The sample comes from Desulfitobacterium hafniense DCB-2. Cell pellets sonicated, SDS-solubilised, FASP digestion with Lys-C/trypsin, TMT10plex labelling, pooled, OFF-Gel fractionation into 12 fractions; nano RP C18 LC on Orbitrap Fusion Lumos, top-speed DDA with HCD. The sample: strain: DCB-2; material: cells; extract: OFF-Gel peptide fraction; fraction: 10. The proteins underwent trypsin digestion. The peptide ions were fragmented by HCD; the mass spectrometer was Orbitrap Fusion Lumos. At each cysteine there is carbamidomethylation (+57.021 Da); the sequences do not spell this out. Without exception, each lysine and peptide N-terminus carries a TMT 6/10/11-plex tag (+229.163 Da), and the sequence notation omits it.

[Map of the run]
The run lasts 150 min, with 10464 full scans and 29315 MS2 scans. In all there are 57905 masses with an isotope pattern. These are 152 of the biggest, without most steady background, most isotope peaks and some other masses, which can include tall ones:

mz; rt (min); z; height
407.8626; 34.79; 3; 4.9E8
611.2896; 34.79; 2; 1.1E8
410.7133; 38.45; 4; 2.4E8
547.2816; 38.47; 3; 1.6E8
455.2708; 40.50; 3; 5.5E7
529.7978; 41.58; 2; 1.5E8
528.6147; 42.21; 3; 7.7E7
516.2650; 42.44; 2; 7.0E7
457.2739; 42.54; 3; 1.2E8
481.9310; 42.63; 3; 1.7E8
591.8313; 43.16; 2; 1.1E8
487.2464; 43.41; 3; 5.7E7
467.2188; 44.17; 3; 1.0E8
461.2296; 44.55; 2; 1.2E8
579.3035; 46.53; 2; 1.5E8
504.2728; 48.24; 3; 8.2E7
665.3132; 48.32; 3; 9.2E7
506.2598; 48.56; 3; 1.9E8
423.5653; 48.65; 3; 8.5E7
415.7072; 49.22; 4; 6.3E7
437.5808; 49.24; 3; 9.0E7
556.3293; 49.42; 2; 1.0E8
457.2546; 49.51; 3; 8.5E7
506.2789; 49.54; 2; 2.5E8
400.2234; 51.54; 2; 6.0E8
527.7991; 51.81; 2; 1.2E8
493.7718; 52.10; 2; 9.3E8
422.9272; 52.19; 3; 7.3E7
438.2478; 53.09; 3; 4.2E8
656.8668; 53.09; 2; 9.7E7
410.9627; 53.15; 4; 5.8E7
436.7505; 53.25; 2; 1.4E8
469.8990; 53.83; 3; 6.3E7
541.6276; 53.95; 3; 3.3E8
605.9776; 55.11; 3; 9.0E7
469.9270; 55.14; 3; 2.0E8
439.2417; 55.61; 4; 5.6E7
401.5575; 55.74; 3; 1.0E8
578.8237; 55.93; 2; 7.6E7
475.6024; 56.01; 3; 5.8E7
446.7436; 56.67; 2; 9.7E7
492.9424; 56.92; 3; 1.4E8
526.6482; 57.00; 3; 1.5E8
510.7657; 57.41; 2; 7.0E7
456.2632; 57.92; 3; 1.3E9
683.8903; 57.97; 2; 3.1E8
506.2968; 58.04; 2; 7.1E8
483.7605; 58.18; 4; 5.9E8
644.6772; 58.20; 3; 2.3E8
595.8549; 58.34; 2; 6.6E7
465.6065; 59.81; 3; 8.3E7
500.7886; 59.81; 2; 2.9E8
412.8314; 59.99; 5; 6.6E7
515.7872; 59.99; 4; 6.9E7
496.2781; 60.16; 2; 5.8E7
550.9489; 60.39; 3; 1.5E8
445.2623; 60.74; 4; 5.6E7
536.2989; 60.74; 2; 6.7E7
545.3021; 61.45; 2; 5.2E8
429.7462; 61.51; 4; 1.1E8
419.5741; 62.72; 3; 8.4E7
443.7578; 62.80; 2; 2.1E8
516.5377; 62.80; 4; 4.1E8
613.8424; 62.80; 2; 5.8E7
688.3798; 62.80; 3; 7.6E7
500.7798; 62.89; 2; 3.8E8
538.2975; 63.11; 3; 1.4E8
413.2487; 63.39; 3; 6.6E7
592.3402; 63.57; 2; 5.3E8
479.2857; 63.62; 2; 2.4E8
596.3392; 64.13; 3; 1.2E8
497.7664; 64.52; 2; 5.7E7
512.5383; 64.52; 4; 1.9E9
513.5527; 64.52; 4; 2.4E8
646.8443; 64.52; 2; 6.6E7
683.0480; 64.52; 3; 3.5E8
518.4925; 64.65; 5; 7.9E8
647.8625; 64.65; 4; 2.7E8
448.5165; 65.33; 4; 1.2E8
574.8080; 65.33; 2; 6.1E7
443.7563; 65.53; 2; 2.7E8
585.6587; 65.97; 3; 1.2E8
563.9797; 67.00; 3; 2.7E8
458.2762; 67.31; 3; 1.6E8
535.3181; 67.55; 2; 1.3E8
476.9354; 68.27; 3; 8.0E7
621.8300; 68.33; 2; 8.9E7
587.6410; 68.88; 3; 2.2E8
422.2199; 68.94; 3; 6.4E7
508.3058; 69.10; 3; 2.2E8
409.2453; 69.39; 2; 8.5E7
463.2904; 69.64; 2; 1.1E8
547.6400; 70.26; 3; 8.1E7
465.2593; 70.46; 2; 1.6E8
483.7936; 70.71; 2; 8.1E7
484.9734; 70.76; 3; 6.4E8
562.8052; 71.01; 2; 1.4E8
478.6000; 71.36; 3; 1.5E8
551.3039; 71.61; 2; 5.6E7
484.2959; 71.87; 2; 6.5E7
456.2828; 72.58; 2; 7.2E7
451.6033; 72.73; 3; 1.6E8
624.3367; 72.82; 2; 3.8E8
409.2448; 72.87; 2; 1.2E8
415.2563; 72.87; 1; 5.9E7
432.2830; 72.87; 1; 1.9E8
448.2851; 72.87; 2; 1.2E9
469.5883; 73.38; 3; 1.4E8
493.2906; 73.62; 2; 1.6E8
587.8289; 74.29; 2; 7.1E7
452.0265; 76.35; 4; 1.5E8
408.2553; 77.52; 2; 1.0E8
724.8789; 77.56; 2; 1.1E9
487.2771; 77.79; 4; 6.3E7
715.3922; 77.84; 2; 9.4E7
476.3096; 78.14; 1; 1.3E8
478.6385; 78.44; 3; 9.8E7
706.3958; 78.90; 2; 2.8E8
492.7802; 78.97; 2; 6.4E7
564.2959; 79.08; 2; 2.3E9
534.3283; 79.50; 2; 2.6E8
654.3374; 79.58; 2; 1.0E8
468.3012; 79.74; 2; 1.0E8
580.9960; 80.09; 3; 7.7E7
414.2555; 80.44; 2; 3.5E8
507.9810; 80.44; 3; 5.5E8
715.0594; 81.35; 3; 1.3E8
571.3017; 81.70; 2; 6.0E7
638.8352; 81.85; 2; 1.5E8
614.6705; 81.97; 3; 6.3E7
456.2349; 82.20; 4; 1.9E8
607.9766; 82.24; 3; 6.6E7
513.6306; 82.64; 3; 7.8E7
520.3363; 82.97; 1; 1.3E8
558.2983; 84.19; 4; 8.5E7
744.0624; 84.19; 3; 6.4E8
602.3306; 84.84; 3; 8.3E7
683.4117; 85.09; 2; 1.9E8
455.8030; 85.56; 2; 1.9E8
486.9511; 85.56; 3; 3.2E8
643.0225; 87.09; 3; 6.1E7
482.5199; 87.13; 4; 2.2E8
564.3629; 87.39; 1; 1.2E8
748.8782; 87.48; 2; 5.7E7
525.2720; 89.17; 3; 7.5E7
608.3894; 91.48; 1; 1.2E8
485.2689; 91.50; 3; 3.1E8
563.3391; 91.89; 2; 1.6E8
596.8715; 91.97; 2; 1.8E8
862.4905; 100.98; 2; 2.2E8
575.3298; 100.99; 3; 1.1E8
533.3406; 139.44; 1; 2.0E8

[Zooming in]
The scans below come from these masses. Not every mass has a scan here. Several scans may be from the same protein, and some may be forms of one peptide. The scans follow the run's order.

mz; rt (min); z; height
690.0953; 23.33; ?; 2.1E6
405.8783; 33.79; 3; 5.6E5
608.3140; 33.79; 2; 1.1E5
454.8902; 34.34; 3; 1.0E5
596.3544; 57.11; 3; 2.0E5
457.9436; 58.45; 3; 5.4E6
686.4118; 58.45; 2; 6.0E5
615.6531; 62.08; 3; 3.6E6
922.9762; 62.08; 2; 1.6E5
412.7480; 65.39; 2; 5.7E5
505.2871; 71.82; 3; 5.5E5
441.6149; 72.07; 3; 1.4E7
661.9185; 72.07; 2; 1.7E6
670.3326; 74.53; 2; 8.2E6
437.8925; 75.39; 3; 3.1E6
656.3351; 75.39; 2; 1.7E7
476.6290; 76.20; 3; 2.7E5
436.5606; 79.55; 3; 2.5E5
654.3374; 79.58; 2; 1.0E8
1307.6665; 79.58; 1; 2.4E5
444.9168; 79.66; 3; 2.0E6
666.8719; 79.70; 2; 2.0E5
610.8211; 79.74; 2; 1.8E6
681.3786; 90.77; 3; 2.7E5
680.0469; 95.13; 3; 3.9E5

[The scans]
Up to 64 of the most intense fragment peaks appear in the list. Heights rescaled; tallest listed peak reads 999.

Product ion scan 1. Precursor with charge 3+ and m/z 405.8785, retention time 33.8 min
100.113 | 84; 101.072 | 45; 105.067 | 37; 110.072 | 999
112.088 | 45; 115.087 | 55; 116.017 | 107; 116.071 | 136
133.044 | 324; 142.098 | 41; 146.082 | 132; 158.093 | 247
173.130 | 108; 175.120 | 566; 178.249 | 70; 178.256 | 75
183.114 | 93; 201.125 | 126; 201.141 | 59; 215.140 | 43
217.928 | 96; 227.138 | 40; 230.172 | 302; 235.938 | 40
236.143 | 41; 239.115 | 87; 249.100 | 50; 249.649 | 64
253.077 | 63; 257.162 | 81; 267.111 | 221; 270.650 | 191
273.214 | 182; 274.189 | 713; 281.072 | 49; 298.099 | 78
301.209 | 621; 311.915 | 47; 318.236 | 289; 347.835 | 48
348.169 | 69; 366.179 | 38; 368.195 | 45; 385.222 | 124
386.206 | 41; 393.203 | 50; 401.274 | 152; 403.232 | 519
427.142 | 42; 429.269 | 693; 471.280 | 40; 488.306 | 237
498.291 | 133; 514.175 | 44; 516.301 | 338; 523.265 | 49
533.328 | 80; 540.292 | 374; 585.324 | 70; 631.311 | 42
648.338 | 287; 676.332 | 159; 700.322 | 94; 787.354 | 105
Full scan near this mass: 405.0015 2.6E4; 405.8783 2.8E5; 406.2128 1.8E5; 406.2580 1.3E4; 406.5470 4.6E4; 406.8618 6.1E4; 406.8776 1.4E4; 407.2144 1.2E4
Identified fragments:
ion	m/z
imm(Q)	101.072
imm(H)	110.072
imm(R-NH3)	112.088
imm(C(cam))	133.044
y1-NH3	158.093
y1	175.120
intact tag	230.172
int(HE-CO)	239.115
int(HE-H2O)	249.100
y2-NH3	257.162
int(HE)	267.111
y4^2	270.650
a1	273.214
y2	274.189
int(CH)	298.099
b1	301.209
int(HEV-H2O)	348.169
int(HEV)	366.179
y3-H2O	385.222
y3-NH3	386.206
a2	401.274
y3	403.232
int(CHE)	427.142
b2	429.269
a3	488.306
b3-H2O	498.291
int(SCHE)	514.175
b3	516.301
y4-NH3	523.265
y4	540.292
a4	648.338
b4	676.332
y5	700.322
y6	787.354
Putative peptide: AQSCHEVR, probability 99%
From: Adenosylhomocysteinase (ahcY, B8G010)

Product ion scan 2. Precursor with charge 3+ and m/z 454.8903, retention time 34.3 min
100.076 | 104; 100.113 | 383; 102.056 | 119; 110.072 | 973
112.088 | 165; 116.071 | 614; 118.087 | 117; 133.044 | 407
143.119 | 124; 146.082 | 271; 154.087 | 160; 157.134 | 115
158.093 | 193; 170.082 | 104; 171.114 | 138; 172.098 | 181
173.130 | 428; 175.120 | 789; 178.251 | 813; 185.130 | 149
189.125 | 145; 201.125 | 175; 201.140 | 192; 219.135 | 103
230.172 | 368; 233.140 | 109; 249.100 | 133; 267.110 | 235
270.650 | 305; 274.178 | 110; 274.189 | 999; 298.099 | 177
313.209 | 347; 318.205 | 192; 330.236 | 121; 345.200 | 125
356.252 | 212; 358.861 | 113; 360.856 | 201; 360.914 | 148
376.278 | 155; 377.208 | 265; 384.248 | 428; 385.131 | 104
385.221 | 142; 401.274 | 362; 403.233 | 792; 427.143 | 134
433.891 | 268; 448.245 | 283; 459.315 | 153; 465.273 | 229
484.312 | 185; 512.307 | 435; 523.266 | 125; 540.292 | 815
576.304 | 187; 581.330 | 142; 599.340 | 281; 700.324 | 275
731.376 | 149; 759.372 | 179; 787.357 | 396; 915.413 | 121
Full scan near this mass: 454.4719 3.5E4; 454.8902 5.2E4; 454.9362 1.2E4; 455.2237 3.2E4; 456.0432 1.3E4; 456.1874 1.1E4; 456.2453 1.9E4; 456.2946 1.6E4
Against scan 1, the neutral mass is about 147.04 Da heavier. Shared peaks include that scan's y1, y2, y3, y4, y4^2, y5 and y6. Shifted by that mass: scan 1's b1 to 448.245 (b2 here), b2 to 576.304 (b3 here).
Identified fragments:
ion	m/z
imm(E)	102.056
imm(H)	110.072
imm(R-NH3)	112.088
imm(C(cam))	133.044
y1-NH3	158.093
y1	175.120
intact tag	230.172
y4^2	270.650
y2	274.189
b1	377.208
b2-CH4SO	384.248
int(SCH)	385.131
y3-H2O	385.221
y3	403.233
int(CHE)	427.143
b2	448.245
b3-CH4SO	512.307
y4-NH3	523.266
y4	540.292
b3	576.304
b4-CH4SO	599.340
y5	700.324
b5-CH4SO	759.372
y6	787.357
y7	915.413
Putative peptide: M(+15.99)AQSCHEVR, probability 99%
From: Adenosylhomocysteinase (ahcY, B8G010)

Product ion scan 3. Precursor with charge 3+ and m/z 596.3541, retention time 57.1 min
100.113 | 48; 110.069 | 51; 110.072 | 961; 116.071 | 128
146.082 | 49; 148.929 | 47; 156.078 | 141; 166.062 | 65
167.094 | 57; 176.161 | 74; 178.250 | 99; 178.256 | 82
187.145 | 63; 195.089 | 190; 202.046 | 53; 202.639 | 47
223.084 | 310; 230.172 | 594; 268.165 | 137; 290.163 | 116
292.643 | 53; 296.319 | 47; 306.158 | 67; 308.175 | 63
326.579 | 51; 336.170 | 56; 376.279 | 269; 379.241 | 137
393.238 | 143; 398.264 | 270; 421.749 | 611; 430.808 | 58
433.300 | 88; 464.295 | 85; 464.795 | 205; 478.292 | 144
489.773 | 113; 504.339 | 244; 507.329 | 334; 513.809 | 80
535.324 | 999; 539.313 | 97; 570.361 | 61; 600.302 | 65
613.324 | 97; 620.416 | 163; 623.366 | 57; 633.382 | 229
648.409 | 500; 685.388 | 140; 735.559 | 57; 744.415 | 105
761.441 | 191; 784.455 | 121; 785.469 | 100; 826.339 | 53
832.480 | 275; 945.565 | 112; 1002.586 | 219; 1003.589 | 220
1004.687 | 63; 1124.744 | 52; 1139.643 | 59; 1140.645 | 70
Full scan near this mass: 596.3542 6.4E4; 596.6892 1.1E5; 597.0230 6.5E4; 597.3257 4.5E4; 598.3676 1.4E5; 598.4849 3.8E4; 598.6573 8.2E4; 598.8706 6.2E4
Identified fragments:
ion	m/z
imm(H)	110.072
int(HG-CO)	167.094
int(HG)	195.089
intact tag	230.172
b3^2	268.165
int(IHG)	308.175
y1	376.279
b5^2	393.238
b2	398.264
b6^2	421.749
b7^2	478.292
y2	504.339
a3	507.329
b8^2	513.809
b3	535.324
a4	620.416
y3	633.382
b4	648.409
y4-NH3	744.415
y4	761.441
b5	785.469
y5	832.480
y6	945.565
y7	1002.586
y7 M+1	1003.589
y8	1139.643
y8 M+1	1140.645
Putative peptide: PAHIHGLAQEQK, probability 99%
From: Tryptophan synthase alpha chain (trpA, B8FVH7)

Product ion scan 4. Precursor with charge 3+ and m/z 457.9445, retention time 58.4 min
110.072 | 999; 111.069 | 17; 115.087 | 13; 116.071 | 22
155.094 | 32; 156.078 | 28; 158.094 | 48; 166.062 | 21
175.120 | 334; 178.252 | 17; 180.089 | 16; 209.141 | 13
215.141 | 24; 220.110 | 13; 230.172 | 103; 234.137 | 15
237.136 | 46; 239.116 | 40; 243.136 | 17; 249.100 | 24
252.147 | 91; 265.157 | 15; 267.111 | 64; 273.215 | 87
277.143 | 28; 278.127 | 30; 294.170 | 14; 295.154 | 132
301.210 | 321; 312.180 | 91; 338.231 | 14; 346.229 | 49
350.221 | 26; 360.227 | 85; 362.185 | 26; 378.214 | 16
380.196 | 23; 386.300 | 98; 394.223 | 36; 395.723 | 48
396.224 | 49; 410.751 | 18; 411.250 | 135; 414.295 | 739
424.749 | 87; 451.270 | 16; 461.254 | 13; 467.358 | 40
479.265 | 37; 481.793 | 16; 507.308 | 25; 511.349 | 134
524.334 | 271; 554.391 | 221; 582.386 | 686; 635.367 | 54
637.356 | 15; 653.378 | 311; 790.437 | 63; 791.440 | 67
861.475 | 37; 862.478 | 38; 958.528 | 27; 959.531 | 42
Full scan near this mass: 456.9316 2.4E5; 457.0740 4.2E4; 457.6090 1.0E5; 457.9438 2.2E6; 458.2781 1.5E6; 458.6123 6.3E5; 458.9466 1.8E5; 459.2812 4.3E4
Identified fragments:
ion	m/z
imm(H)	110.072
y1-NH3	158.094
y1	175.120
int(VH-CO)	209.141
int(EL-CO)	215.141
intact tag	230.172
int(VH)	237.136
int(HE-CO)	239.116
int(EL)	243.136
int(HE-H2O)	249.100
int(HE)	267.111
a1	273.215
y2-H2O	294.170
y2-NH3	295.154
b1	301.210
y2	312.180
int(LVH)	350.221
b5^2	360.227
int(HEL-H2O)	362.185
int(HEL)	380.196
a2	386.300
y3-NH3	394.223
y6^2	395.723
y6^2 M+1	396.224
y3	411.250
b2	414.295
b6^2	424.749
int(HELV)	479.265
y4-NH3	507.308
b3	511.349
y4	524.334
a4	554.391
b4	582.386
y5-H2O	635.367
y5	653.378
y6	790.437
y7	861.475
y7 M+1	862.478
y8	958.528
Putative peptide: ALPAHELVHR, probability 99%
From: Tryptophan synthase alpha chain (trpA, B8FVH7)

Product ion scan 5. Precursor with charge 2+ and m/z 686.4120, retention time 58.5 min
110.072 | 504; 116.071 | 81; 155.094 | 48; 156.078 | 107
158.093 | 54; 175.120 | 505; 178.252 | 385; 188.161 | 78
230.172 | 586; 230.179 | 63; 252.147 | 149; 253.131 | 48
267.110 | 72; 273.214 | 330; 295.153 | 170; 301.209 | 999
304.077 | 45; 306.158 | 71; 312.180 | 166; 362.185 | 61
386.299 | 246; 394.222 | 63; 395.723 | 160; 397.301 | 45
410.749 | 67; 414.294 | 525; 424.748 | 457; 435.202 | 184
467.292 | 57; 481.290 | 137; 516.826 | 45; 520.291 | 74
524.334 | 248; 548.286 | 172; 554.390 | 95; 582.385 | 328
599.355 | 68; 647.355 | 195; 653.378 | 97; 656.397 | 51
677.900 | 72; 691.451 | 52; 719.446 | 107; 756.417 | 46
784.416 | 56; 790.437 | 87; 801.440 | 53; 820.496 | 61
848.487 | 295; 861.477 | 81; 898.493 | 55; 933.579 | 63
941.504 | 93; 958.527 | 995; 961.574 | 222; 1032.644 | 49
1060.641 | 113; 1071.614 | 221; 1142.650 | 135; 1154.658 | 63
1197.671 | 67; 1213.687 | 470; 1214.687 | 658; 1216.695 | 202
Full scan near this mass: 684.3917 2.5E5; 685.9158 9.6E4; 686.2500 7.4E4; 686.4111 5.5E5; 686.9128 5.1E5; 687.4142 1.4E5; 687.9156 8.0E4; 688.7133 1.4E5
Same neutral mass as scan 4, in a different charge state and at about the same time. Recurring here: that scan's y1, y2, y4, y5, y6, y6^2, y7 and y8.
Identified fragments:
ion	m/z
imm(H)	110.072
y1-NH3	158.093
y1	175.120
intact tag	230.172
int(HE)	267.110
a1	273.214
y2-NH3	295.153
b1	301.209
int(PAH)	306.158
y2	312.180
a2	386.299
y3-NH3	394.222
y6^2	395.723
b2	414.294
b6^2	424.748
int(PAHE)	435.202
b7^2	481.290
y4	524.334
int(PAHEL)	548.286
a4	554.390
b4	582.385
b9^2	599.355
int(PAHELV)	647.355
y5	653.378
parent-NH3^2	677.900
a5	691.451
b5	719.446
y6	790.437
a6	820.496
b6	848.487
y7	861.477
a7	933.579
y8-NH3	941.504
y8	958.527
b7	961.574
a8	1032.644
b8	1060.641
y9	1071.614
Putative peptide: ALPAHELVHR, probability 99%
From: Tryptophan synthase alpha chain (trpA, B8FVH7)

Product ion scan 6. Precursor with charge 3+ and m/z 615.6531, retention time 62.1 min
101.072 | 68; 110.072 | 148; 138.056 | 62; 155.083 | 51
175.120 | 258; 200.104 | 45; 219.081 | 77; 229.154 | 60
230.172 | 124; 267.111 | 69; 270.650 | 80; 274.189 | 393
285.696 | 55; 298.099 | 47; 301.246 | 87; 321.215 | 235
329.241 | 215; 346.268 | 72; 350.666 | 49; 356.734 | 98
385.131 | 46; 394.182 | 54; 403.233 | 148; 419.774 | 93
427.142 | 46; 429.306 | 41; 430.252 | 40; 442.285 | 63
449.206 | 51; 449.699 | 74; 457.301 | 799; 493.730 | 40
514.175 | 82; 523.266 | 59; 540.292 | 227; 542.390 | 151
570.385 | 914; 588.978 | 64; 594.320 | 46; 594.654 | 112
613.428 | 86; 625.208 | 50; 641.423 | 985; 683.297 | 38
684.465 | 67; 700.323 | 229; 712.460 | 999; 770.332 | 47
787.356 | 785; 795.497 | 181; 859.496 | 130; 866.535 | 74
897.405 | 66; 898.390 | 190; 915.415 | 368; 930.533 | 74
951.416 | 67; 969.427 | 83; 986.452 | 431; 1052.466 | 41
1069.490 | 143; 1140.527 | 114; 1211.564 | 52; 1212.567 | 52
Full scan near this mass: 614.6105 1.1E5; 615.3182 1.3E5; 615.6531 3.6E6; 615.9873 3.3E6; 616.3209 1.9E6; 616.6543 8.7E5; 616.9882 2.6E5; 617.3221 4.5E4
Against scan 2, this peptide measures about 482.29 Da heavier. Shared peaks include that scan's y1, y2, y3, y4, y4^2, y5, y6 and y7. Shifted by that mass: that scan's b1 to 859.496 (b6 here), b2 to 930.533 (b7 here).
Identified fragments:
ion	m/z
imm(Q)	101.072
imm(H)	110.072
y1	175.120
int(AQ)	200.104
int(AM(+15.99))	219.081
intact tag	230.172
int(HE)	267.111
y4^2	270.650
y2	274.189
int(CH)	298.099
a1	301.246
b1	329.241
y5^2	350.666
int(SCH)	385.131
y6^2	394.182
y3	403.233
int(CHE)	427.142
a2	429.306
y7-H2O^2	449.206
y7-NH3^2	449.699
b2	457.301
y8^2	493.730
int(SCHE)	514.175
y4-NH3	523.266
y4	540.292
a3	542.390
b3	570.385
parent-CH4SO^3	594.320
a4	613.428
b4	641.423
y5-NH3	683.297
a5	684.465
y5	700.323
b5	712.460
y6-NH3	770.332
y6	787.356
b6-CH4SO	795.497
b6	859.496
b7-CH4SO	866.535
y7-H2O	897.405
y7-NH3	898.390
y7	915.415
b7	930.533
y8-NH3	969.427
y8	986.452
y9-CH4SO	1069.490
y10-CH4SO	1140.527
y11-CH4SO	1211.564
y11-CH4SO M+1	1212.567
Putative peptide: VQLAAM(+15.99)AQSCHEVR, probability 99%
From: Adenosylhomocysteinase (ahcY, B8G010)

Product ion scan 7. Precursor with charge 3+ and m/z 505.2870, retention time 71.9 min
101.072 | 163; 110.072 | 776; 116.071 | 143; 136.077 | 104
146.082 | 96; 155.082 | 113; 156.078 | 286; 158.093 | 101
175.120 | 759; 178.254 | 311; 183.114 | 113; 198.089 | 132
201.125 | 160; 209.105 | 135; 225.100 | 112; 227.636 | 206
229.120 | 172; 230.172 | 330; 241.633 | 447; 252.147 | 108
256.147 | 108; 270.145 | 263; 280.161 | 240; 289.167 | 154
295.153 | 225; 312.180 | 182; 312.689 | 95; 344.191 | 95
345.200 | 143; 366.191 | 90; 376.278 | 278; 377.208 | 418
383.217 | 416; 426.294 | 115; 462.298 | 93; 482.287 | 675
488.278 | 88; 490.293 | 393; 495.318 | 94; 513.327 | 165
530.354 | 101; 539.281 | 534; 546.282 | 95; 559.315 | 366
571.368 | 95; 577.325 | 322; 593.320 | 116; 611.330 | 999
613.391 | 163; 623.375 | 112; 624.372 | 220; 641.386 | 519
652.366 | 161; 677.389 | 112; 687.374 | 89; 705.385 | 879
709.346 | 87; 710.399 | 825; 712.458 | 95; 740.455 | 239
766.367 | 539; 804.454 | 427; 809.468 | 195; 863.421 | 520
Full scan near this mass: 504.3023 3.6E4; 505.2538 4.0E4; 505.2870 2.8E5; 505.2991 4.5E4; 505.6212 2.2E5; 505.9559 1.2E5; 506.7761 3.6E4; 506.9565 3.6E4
Identified fragments:
ion	m/z
imm(Q)	101.072
imm(H)	110.072
y1-NH3	158.093
y1	175.120
int(LS-H2O)	183.114
int(LS)	201.125
int(AH)	209.105
int(VE)	229.120
intact tag	230.172
y2-NH3	295.153
y2	312.180
y3-NH3	366.191
b1	377.208
y3	383.217
b2-CH4SO	426.294
a2	462.298
y4	482.287
b2	490.293
b3-CH4SO	513.327
b3-H2O	559.315
b3	577.325
y5-H2O	593.320
y5	611.330
b4-CH4SO	641.386
a4	677.389
b4-H2O	687.374
b4	705.385
y6	710.399
b5-CH4SO	740.455
b5	804.454
y7	809.468
Putative peptide: M(+15.99)LSQVVEVAHR, probability 99%
From: DUF1836 domain-containing protein (Dhaf_2901, B8FYK1)

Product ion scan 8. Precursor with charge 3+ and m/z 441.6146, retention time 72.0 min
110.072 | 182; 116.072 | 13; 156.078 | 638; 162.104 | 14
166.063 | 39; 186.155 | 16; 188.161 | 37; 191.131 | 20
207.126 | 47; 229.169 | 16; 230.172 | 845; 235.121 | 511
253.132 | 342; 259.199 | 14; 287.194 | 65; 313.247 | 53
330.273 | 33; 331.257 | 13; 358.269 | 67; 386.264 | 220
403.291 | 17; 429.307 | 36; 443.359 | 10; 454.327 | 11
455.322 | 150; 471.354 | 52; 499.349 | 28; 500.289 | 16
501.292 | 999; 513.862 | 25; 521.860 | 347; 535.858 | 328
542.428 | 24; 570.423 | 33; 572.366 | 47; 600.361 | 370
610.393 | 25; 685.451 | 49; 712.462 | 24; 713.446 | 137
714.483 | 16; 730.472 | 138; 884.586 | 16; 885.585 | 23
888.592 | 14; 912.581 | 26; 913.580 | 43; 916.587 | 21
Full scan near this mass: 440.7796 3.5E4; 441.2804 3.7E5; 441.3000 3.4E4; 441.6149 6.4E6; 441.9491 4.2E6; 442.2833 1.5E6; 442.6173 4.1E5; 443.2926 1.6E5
Identified fragments:
ion	m/z
imm(H)	110.072
y1	156.078
intact tag	230.172
y2-H2O	235.121
y2	253.132
a1	259.199
b1	287.194
a2	358.269
b2	386.264
int(LK-CO)	443.359
int(KP)	455.322
int(LK)	471.354
b3	501.292
b6^2	535.858
int(VLK)	570.423
a4	572.366
b4	600.361
y3	610.393
a5	685.451
b5	713.446
Putative peptide: GVDVLKPH, probability 99%
From: Cobalamin B12-binding domain protein (Dhaf_4611, B8FXL1)

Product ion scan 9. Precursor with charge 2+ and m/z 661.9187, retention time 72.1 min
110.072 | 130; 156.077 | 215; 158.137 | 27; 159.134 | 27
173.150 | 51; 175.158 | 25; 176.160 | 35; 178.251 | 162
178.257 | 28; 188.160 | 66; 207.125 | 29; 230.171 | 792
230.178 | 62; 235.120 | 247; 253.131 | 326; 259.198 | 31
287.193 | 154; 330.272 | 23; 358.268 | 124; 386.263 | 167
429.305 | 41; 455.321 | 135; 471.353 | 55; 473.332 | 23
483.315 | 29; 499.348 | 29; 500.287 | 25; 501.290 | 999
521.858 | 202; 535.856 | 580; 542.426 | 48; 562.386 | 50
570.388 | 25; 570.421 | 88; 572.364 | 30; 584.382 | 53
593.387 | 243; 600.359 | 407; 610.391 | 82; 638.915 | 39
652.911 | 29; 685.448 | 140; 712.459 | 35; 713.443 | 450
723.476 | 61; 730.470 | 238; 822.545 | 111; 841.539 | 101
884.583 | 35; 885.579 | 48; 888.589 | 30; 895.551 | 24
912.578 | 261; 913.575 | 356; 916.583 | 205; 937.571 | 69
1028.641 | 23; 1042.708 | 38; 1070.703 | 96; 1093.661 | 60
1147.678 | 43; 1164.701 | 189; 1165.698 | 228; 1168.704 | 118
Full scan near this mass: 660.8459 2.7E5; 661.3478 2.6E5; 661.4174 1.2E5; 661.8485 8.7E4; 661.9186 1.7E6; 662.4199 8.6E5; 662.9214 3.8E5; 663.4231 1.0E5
Same neutral mass as scan 8, in a different charge state and at about the same time. The peaks in common include that scan's b2, b3, b4, b5, b6^2, y1, y2 and y3.
Identified fragments:
ion	m/z
imm(H)	110.072
y1	156.077
intact tag	230.171
y2-H2O	235.120
y2	253.131
a1	259.198
b1	287.193
a2	358.268
b2	386.263
int(KP)	455.321
int(LK)	471.353
b3	501.290
b6^2	535.856
int(VLK)	570.421
a4	572.364
b7^2	584.382
b4	600.359
y3	610.391
parent-H2O^2	652.911
a5	685.448
b5	713.443
y4	723.476
y5	822.545
y6	937.571
a6	1042.708
b6	1070.703
Putative peptide: GVDVLKPH, probability 99%
From: Cobalamin B12-binding domain protein (Dhaf_4611, B8FXL1)

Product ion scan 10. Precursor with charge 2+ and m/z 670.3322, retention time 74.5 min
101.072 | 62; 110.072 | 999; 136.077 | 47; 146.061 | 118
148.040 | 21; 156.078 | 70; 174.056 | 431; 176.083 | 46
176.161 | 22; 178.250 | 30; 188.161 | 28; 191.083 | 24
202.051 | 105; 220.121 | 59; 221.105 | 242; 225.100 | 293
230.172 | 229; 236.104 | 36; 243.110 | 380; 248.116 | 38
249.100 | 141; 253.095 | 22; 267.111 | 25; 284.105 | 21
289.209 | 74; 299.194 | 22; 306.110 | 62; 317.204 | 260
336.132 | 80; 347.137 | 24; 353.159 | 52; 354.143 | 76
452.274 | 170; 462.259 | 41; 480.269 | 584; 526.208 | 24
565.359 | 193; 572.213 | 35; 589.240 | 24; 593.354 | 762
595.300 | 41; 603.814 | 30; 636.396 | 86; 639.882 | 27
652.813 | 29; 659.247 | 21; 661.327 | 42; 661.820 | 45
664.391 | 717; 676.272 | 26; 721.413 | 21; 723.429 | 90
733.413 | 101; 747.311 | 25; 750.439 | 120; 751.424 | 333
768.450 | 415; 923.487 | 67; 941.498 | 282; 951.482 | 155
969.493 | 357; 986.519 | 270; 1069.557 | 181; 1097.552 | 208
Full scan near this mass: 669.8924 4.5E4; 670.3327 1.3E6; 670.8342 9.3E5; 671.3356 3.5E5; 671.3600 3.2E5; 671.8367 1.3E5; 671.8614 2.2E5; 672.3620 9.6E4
Identified fragments:
ion	m/z
imm(Q)	101.072
imm(H)	110.072
imm(Y)	136.077
y2-H2O	225.100
intact tag	230.172
y2	243.110
a1	289.209
int(SW(+31.99))	306.110
b1	317.204
int(W(+31.99)Q)	347.137
y3-H2O	353.159
y3-NH3	354.143
a2	452.274
b2-H2O	462.259
b2	480.269
a3	565.359
y4-NH3	572.213
y4	589.240
b3	593.354
a4	636.396
y5-NH3	659.247
parent-H2O^2	661.327
parent-NH3^2	661.820
b4	664.391
y5	676.272
a5	723.429
b5-H2O	733.413
y6	747.311
b5	751.424
a6	941.498
b6-H2O	951.482
b6	969.493
a7	1069.557
b7	1097.552
Putative peptide: SYLASW(+31.99)QHS, probability 90%
From: Adenosylhomocysteinase (ahcY, B8G010)

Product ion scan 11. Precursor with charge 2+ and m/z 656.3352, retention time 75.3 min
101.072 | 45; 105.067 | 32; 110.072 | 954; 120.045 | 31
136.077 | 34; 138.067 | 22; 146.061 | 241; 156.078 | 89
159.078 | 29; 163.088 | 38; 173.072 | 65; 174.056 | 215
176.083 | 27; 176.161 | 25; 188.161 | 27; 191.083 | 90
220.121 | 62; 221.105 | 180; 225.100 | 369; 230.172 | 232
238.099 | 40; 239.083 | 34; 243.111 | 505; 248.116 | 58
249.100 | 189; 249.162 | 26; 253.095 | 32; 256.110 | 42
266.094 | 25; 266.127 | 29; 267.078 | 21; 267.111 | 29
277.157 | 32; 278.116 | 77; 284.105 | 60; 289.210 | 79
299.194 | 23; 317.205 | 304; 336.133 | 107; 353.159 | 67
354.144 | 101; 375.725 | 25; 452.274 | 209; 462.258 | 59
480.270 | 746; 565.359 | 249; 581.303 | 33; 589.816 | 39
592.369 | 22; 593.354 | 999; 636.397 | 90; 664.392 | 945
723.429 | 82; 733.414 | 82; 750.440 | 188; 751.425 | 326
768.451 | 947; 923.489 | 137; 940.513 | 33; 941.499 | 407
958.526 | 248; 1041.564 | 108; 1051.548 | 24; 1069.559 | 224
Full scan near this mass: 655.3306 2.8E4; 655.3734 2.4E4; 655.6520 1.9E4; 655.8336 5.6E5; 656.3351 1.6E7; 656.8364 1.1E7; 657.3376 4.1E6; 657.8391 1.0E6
Relative to scan 10, this peptide measures about 27.99 Da lighter. Shared peaks include that scan's b1, b2, b3, b4, b5 and y2. Shifted by that mass: scan 10's b6 to 941.499, b7 to 1069.559.
Identified fragments:
ion	m/z
imm(Q)	101.072
imm(H)	110.072
imm(Y)	136.077
int(AS)	159.078
y2-H2O	225.100
intact tag	230.172
y2	243.111
int(YL-CO)	249.162
int(QH)	266.127
int(YL)	277.157
int(SW(+3.99))	278.116
a1	289.210
b1	317.205
y3-H2O	353.159
y3-NH3	354.144
a2	452.274
b2-H2O	462.258
b2	480.270
a3	565.359
b3	593.354
a4	636.397
b4	664.392
a5	723.429
b5-H2O	733.414
b5	751.425
b6-H2O	923.489
b6	941.499
a7	1041.564
b7-H2O	1051.548
b7	1069.559
Putative peptide: SYLASW(+3.99)QHS, probability 90%
From: Adenosylhomocysteinase (ahcY, B8G010)

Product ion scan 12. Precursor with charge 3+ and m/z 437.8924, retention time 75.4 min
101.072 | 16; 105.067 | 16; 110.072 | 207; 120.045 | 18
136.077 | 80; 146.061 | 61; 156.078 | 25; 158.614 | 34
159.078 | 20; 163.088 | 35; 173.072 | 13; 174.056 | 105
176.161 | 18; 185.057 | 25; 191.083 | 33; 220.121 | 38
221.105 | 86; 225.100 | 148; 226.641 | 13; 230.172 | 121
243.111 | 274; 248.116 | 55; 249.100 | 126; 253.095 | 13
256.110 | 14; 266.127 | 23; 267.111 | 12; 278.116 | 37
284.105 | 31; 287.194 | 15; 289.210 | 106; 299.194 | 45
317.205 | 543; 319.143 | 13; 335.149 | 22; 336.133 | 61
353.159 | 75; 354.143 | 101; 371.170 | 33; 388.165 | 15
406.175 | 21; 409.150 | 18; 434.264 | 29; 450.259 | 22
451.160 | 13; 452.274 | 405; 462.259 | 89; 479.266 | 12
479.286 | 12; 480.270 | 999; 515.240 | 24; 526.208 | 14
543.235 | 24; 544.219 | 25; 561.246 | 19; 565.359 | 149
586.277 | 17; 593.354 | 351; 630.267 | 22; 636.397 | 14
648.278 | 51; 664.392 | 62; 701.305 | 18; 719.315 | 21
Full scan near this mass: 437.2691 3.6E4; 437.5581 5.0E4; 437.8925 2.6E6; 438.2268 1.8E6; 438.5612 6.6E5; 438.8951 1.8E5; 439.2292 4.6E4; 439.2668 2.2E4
The same neutral mass as scan 11, at another charge and at about the same time. Recurring here: that scan's b1, b2, b3, b4 and y2.
Identified fragments:
ion	m/z
imm(Q)	101.072
imm(H)	110.072
imm(Y)	136.077
int(AS)	159.078
y2-H2O	225.100
intact tag	230.172
y2	243.111
int(QH)	266.127
int(SW(+3.99))	278.116
a1	289.210
b1	317.205
int(W(+3.99)Q)	319.143
y3-H2O	353.159
y3-NH3	354.143
y3	371.170
int(SW(+3.99)Q-H2O)	388.165
int(SW(+3.99)Q)	406.175
a2	452.274
b2-H2O	462.259
b2	480.270
y4-H2O	543.235
y4-NH3	544.219
y4	561.246
a3	565.359
b3	593.354
y5-H2O	630.267
a4	636.397
y5	648.278
b4	664.392
y6-H2O	701.305
y6	719.315
Putative peptide: SYLASW(+3.99)QHS, probability 90%
From: Adenosylhomocysteinase (ahcY, B8G010)

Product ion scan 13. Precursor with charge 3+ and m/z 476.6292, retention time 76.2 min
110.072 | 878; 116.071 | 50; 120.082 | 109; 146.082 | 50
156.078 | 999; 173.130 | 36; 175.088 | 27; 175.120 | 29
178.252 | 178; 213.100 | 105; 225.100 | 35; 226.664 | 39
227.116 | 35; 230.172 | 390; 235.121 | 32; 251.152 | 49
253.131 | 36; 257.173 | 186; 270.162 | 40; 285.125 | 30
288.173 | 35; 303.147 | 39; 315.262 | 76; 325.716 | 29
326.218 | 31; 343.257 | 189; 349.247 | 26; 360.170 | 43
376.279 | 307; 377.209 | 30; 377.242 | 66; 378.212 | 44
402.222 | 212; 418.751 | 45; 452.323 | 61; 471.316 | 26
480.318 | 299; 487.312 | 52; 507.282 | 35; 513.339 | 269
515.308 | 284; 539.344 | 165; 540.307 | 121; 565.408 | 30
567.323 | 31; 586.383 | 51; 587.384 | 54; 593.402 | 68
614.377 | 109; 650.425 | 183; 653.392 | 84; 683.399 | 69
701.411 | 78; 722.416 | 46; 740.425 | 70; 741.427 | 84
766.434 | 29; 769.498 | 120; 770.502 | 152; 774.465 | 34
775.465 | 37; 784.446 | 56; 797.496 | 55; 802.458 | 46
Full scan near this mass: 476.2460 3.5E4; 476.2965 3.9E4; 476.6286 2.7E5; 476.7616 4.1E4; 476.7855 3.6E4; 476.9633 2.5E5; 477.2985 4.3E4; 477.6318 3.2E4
Identified fragments:
ion	m/z
imm(H)	110.072
intact tag	230.172
y2^2	257.173
y1	376.279
b2	402.222
a3	487.312
y2	513.339
b3	515.308
a4	586.383
b4	614.377
b5-H2O	683.399
b5	701.411
a6	774.465
b6-H2O	784.446
b6	802.458
Putative peptide: GDLVSTLHK, probability 99%
From: Adenosylhomocysteinase (ahcY, B8G010)

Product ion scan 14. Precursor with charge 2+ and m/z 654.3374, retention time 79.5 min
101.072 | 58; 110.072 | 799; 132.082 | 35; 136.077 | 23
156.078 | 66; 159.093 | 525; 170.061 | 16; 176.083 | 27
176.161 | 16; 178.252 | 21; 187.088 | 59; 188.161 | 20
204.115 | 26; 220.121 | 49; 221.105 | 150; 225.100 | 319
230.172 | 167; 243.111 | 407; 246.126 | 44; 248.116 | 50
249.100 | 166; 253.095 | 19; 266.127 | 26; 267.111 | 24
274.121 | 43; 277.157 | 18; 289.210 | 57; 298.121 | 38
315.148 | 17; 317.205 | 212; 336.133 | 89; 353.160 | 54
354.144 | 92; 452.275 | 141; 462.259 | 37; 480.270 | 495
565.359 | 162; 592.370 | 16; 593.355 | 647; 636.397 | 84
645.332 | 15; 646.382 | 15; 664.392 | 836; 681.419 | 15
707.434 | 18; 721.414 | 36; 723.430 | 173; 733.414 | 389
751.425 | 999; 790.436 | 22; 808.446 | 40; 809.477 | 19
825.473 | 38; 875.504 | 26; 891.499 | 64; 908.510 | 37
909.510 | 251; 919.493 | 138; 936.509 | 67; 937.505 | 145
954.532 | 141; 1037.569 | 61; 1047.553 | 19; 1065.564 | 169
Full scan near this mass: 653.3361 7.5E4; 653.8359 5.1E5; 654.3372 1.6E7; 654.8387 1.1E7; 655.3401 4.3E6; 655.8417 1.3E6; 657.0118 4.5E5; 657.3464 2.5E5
Compared with scan 12, this peptide measures about 4.00 Da lighter. The peaks in common include that scan's b1, b2, b3, b4 and y2.
Identified fragments:
ion	m/z
imm(Q)	101.072
imm(H)	110.072
imm(Y)	136.077
imm(W)	159.093
y2-H2O	225.100
intact tag	230.172
y2	243.111
int(SW-CO)	246.126
int(QH)	266.127
int(SW)	274.121
int(YL)	277.157
a1	289.210
int(WQ)	315.148
b1	317.205
y3-H2O	353.160
y3-NH3	354.144
a2	452.275
b2-H2O	462.259
b2	480.270
a3	565.359
b3	593.355
a4	636.397
parent-H2O^2	645.332
b4-H2O	646.382
b4	664.392
a5	723.430
b5-H2O	733.414
b5	751.425
a6	909.510
b6-H2O	919.493
b6	937.505
a7	1037.569
b7-H2O	1047.553
b7	1065.564
Putative peptide: SYLASWQHS, probability 99%
From: Adenosylhomocysteinase (ahcY, B8G010)

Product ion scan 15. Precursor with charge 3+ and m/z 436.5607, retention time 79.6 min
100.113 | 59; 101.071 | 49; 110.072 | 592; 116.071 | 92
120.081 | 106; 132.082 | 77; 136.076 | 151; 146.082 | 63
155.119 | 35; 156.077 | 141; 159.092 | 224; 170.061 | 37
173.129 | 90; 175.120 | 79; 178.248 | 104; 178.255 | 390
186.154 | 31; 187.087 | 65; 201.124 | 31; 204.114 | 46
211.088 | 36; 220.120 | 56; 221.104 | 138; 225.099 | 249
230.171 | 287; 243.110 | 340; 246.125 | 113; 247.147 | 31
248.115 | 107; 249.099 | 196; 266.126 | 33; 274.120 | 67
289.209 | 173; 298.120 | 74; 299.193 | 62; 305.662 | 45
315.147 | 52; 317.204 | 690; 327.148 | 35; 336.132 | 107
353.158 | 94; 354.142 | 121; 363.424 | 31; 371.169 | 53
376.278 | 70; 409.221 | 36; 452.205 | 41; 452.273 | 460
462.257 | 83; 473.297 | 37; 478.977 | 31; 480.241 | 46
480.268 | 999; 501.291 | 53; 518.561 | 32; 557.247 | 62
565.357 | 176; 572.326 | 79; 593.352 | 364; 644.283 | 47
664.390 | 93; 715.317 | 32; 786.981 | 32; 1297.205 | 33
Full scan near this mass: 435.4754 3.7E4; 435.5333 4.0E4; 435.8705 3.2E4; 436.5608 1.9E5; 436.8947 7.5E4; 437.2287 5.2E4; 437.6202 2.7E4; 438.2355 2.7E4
Same neutral mass as scan 14, at another charge and at about the same time. Shared peaks include scan 14's b1, b2, b3, b4 and y2.
Identified fragments:
ion	m/z
imm(Q)	101.071
imm(H)	110.072
imm(Y)	136.076
imm(W)	159.092
y2-H2O	225.099
intact tag	230.171
y2	243.110
int(SW-CO)	246.125
int(QH)	266.126
int(SW)	274.120
a1	289.209
int(WQ)	315.147
b1	317.204
y3-H2O	353.158
y3-NH3	354.142
y3	371.169
int(WQH)	452.205
a2	452.273
b2-H2O	462.257
b2	480.268
y4	557.247
a3	565.357
b3	593.352
y5	644.283
b4	664.390
y6	715.317
Putative peptide: SYLASWQHS, probability 99%
From: Adenosylhomocysteinase (ahcY, B8G010)

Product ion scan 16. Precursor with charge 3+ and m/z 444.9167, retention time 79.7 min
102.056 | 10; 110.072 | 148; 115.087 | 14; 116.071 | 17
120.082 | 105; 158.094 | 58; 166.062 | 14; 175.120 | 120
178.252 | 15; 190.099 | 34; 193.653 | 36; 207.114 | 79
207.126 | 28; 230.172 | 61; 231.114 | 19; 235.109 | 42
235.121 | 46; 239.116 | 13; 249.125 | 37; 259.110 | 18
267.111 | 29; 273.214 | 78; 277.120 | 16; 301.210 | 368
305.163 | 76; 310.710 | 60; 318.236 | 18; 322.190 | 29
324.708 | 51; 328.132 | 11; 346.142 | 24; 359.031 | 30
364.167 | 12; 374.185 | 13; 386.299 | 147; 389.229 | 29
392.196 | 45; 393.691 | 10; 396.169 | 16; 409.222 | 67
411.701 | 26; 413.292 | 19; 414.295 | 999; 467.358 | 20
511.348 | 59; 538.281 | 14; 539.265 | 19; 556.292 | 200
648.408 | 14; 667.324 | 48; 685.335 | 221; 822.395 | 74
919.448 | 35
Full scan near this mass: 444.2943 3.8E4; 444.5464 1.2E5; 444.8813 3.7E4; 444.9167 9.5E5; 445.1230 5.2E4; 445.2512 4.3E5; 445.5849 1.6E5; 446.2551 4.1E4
Identified fragments:
ion	m/z
imm(E)	102.056
imm(H)	110.072
imm(F)	120.082
y1-NH3	158.094
y1	175.120
int(FS-CO)	207.114
int(PH-CO)	207.126
intact tag	230.172
int(FS)	235.109
int(PH)	235.121
int(HE-CO)	239.116
int(EF-CO)	249.125
int(EF-H2O)	259.110
int(HE)	267.111
a1	273.214
int(EF)	277.120
b1	301.210
y2-NH3	305.163
y2	322.190
b4^2	324.708
int(PHE)	364.167
a2	386.299
b5^2	389.229
y3-NH3	392.196
y3	409.222
y6^2	411.701
b2	414.295
b3	511.348
y4-H2O	538.281
y4-NH3	539.265
y4	556.292
b4	648.408
y5-H2O	667.324
y5	685.335
y6	822.395
y7	919.448
Putative peptide: AIPHEFSFR, probability 99%
From: Peptidase M42 family protein (Dhaf_2767, B8FX72)

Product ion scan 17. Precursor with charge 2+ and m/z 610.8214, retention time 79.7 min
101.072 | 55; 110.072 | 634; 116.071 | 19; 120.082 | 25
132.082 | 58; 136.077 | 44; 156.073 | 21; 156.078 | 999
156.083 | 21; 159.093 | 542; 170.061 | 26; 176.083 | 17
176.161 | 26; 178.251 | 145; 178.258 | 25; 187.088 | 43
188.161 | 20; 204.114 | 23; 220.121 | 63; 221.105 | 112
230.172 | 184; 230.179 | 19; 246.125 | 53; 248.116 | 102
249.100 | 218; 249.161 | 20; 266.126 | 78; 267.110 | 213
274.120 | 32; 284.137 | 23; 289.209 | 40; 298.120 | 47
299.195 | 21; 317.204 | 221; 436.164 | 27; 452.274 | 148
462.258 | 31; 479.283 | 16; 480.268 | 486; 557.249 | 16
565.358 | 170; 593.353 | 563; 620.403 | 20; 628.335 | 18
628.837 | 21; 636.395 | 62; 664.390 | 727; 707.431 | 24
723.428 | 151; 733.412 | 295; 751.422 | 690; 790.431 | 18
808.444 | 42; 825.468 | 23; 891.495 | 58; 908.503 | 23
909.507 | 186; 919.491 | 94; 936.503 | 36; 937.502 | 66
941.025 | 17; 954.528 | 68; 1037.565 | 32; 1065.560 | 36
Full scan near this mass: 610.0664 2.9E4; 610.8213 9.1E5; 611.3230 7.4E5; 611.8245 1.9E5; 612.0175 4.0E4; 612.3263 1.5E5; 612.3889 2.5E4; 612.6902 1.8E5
Relative to scan 14, this peptide measures about 87.03 Da lighter. Shared peaks include scan 14's b1, b2, b3, b4, b5, b6 and b7. Shifted by that mass: scan 14's y2 to 156.078 (y1 here).
Identified fragments:
ion	m/z
imm(Q)	101.072
imm(H)	110.072
imm(Y)	136.077
y1	156.078
imm(W)	159.093
intact tag	230.172
int(SW-CO)	246.125
y2-H2O	266.126
y2-NH3	267.110
int(SW)	274.120
y2	284.137
a1	289.209
b1	317.204
a2	452.274
b2-H2O	462.258
b2	480.268
y4	557.249
a3	565.358
b3	593.353
a4	636.395
b4	664.390
a5	723.428
b5-H2O	733.412
b5	751.422
a6	909.507
b6-H2O	919.491
b6	937.502
a7	1037.565
b7	1065.560
Putative peptide: SYLASWQH, probability 99%
From: Adenosylhomocysteinase (ahcY, B8G010)

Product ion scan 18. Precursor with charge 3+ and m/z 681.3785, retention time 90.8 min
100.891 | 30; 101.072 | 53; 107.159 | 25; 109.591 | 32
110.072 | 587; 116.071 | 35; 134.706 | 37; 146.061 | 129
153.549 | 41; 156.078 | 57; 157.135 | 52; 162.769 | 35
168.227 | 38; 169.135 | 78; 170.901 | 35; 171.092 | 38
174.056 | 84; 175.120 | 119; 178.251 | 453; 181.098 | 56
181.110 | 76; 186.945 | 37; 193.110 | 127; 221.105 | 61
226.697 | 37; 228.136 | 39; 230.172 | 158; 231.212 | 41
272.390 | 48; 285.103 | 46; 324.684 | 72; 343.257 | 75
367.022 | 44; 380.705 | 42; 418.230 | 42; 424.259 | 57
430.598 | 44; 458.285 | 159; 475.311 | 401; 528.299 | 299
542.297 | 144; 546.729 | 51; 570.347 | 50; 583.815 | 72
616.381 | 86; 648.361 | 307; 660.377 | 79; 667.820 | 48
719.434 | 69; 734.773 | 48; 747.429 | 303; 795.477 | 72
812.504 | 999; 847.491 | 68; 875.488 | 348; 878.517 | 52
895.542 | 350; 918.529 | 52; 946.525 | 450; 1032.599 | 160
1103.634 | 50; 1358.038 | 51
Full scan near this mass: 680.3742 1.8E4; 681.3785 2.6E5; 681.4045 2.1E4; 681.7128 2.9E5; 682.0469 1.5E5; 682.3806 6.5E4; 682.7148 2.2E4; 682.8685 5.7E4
Identified fragments:
ion	m/z
imm(Q)	101.072
imm(H)	110.072
y1	175.120
int(VQ)	228.136
intact tag	230.172
int(HM(+15.99))	285.103
b1	343.257
int(PVLN)	424.259
b2	458.285
b7^2	542.297
y5	616.381
b3	648.361
a4	719.434
b4	747.429
y7-NH3	795.477
y7	812.504
a5	847.491
b5	875.488
y8-CH4SO	895.542
a6	918.529
b6	946.525
y9-CH4SO	1032.599
y10-CH4SO	1103.634
Putative peptide: IDW(+3.99)VQAHM(+15.99)PVLNTLR, probability 90%
From: Adenosylhomocysteinase (ahcY, B8G010)

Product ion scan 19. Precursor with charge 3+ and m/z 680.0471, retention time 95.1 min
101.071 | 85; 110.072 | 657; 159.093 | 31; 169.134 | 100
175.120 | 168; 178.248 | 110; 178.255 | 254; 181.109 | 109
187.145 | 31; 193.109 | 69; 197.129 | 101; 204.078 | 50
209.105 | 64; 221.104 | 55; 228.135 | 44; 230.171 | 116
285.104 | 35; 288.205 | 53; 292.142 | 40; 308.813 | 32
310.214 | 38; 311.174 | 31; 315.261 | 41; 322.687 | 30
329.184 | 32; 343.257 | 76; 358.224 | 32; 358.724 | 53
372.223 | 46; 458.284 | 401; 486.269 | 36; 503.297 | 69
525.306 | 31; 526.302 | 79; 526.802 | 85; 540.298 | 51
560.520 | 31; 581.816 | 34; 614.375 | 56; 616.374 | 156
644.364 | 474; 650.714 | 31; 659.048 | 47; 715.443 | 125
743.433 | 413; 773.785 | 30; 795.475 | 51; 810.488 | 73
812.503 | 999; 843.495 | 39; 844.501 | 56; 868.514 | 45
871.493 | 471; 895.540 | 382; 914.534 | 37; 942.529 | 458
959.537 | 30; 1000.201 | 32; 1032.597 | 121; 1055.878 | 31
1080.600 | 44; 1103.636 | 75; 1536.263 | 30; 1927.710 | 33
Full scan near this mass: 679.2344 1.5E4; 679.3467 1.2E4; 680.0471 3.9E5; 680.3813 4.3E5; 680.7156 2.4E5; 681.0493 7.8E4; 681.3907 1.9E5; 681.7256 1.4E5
Compared with scan 18, the neutral mass is about 3.99 Da lighter. Shared peaks include that scan's b1, b2, y1 and y7. Shifted by that mass, divided by the ion's charge: that scan's b3 to 644.364, b4 to 743.433, b5 to 871.493, b6 to 942.529, b7^2 to 540.298.
Identified fragments:
ion	m/z
imm(Q)	101.071
imm(H)	110.072
imm(W)	159.093
int(PV-CO)	169.134
y1	175.120
int(AH-CO)	181.109
int(PV)	197.129
int(AH)	209.105
int(VQ)	228.135
intact tag	230.171
int(HM(+15.99))	285.104
y2	288.205
int(PVL)	310.214
int(LNT-H2O)	311.174
a1	315.261
int(LNT)	329.184
b1	343.257
y3-NH3	372.223
b2	458.284
y4-NH3	486.269
y4	503.297
int(PVLNT)	525.306
b7^2	540.298
b3	644.364
y6	715.443
b4	743.433
y7-NH3	795.475
y7	812.503
a5	843.495
b5	871.493
y8-CH4SO	895.540
a6	914.534
b6	942.529
y8	959.537
y9-CH4SO	1032.597
y10-CH4SO	1103.636
Putative peptide: IDWVQAHM(+15.99)PVLNTLR, probability 99%
From: Adenosylhomocysteinase (ahcY, B8G010)

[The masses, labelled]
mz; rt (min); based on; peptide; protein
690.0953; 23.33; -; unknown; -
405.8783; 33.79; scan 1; AQSCHEVR; ahcY
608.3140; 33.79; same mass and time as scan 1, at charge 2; AQSCHEVR; ahcY
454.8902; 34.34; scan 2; M(+15.99)AQSCHEVR; ahcY
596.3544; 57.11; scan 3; PAHIHGLAQEQK; trpA
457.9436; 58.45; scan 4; ALPAHELVHR; trpA
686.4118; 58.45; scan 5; ALPAHELVHR; trpA
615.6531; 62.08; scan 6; VQLAAM(+15.99)AQSCHEVR; ahcY
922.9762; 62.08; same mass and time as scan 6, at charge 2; VQLAAM(+15.99)AQSCHEVR; ahcY
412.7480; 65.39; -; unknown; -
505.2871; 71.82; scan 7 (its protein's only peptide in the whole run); M(+15.99)LSQVVEVAHR; DUF1836 domain-containing protein (B8FYK1) (rests on one peptide)
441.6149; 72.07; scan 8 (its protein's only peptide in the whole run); GVDVLKPH; Cobalamin B12-binding domain protein (B8FXL1) (rests on one peptide)
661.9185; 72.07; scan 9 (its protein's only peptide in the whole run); GVDVLKPH; Cobalamin B12-binding domain protein (B8FXL1) (rests on one peptide)
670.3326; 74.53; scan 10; SYLASW(+31.99)QHS; ahcY
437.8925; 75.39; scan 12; SYLASW(+3.99)QHS; ahcY
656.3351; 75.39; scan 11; SYLASW(+3.99)QHS; ahcY
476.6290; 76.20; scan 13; GDLVSTLHK; ahcY
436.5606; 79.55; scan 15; SYLASWQHS; ahcY
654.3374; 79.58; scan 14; SYLASWQHS; ahcY
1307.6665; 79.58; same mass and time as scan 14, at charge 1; SYLASWQHS; ahcY
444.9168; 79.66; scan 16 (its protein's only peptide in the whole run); AIPHEFSFR; Peptidase M42 family protein (B8FX72) (rests on one peptide)
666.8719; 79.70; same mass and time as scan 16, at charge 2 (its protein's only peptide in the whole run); AIPHEFSFR; Peptidase M42 family protein (B8FX72) (rests on one peptide)
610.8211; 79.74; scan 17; SYLASWQH; ahcY
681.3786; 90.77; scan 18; IDW(+3.99)VQAHM(+15.99)PVLNTLR; ahcY
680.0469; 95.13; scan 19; IDWVQAHM(+15.99)PVLNTLR; ahcY

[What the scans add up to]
- Scans 1, 2, 6, 10, 11, 12, 13, 14, 15, 17, 18 and 19: 7 peptides of Adenosylhomocysteinase (ahcY, B8G010). These scans cover residues 30-44, 138-146, 314-327 and 420-428 of its 428 residues.
- Scans 3, 4 and 5: 2 peptides of Tryptophan synthase alpha chain (trpA, B8FVH7). These scans cover residues 169-180 and 256-265 of its 288 residues.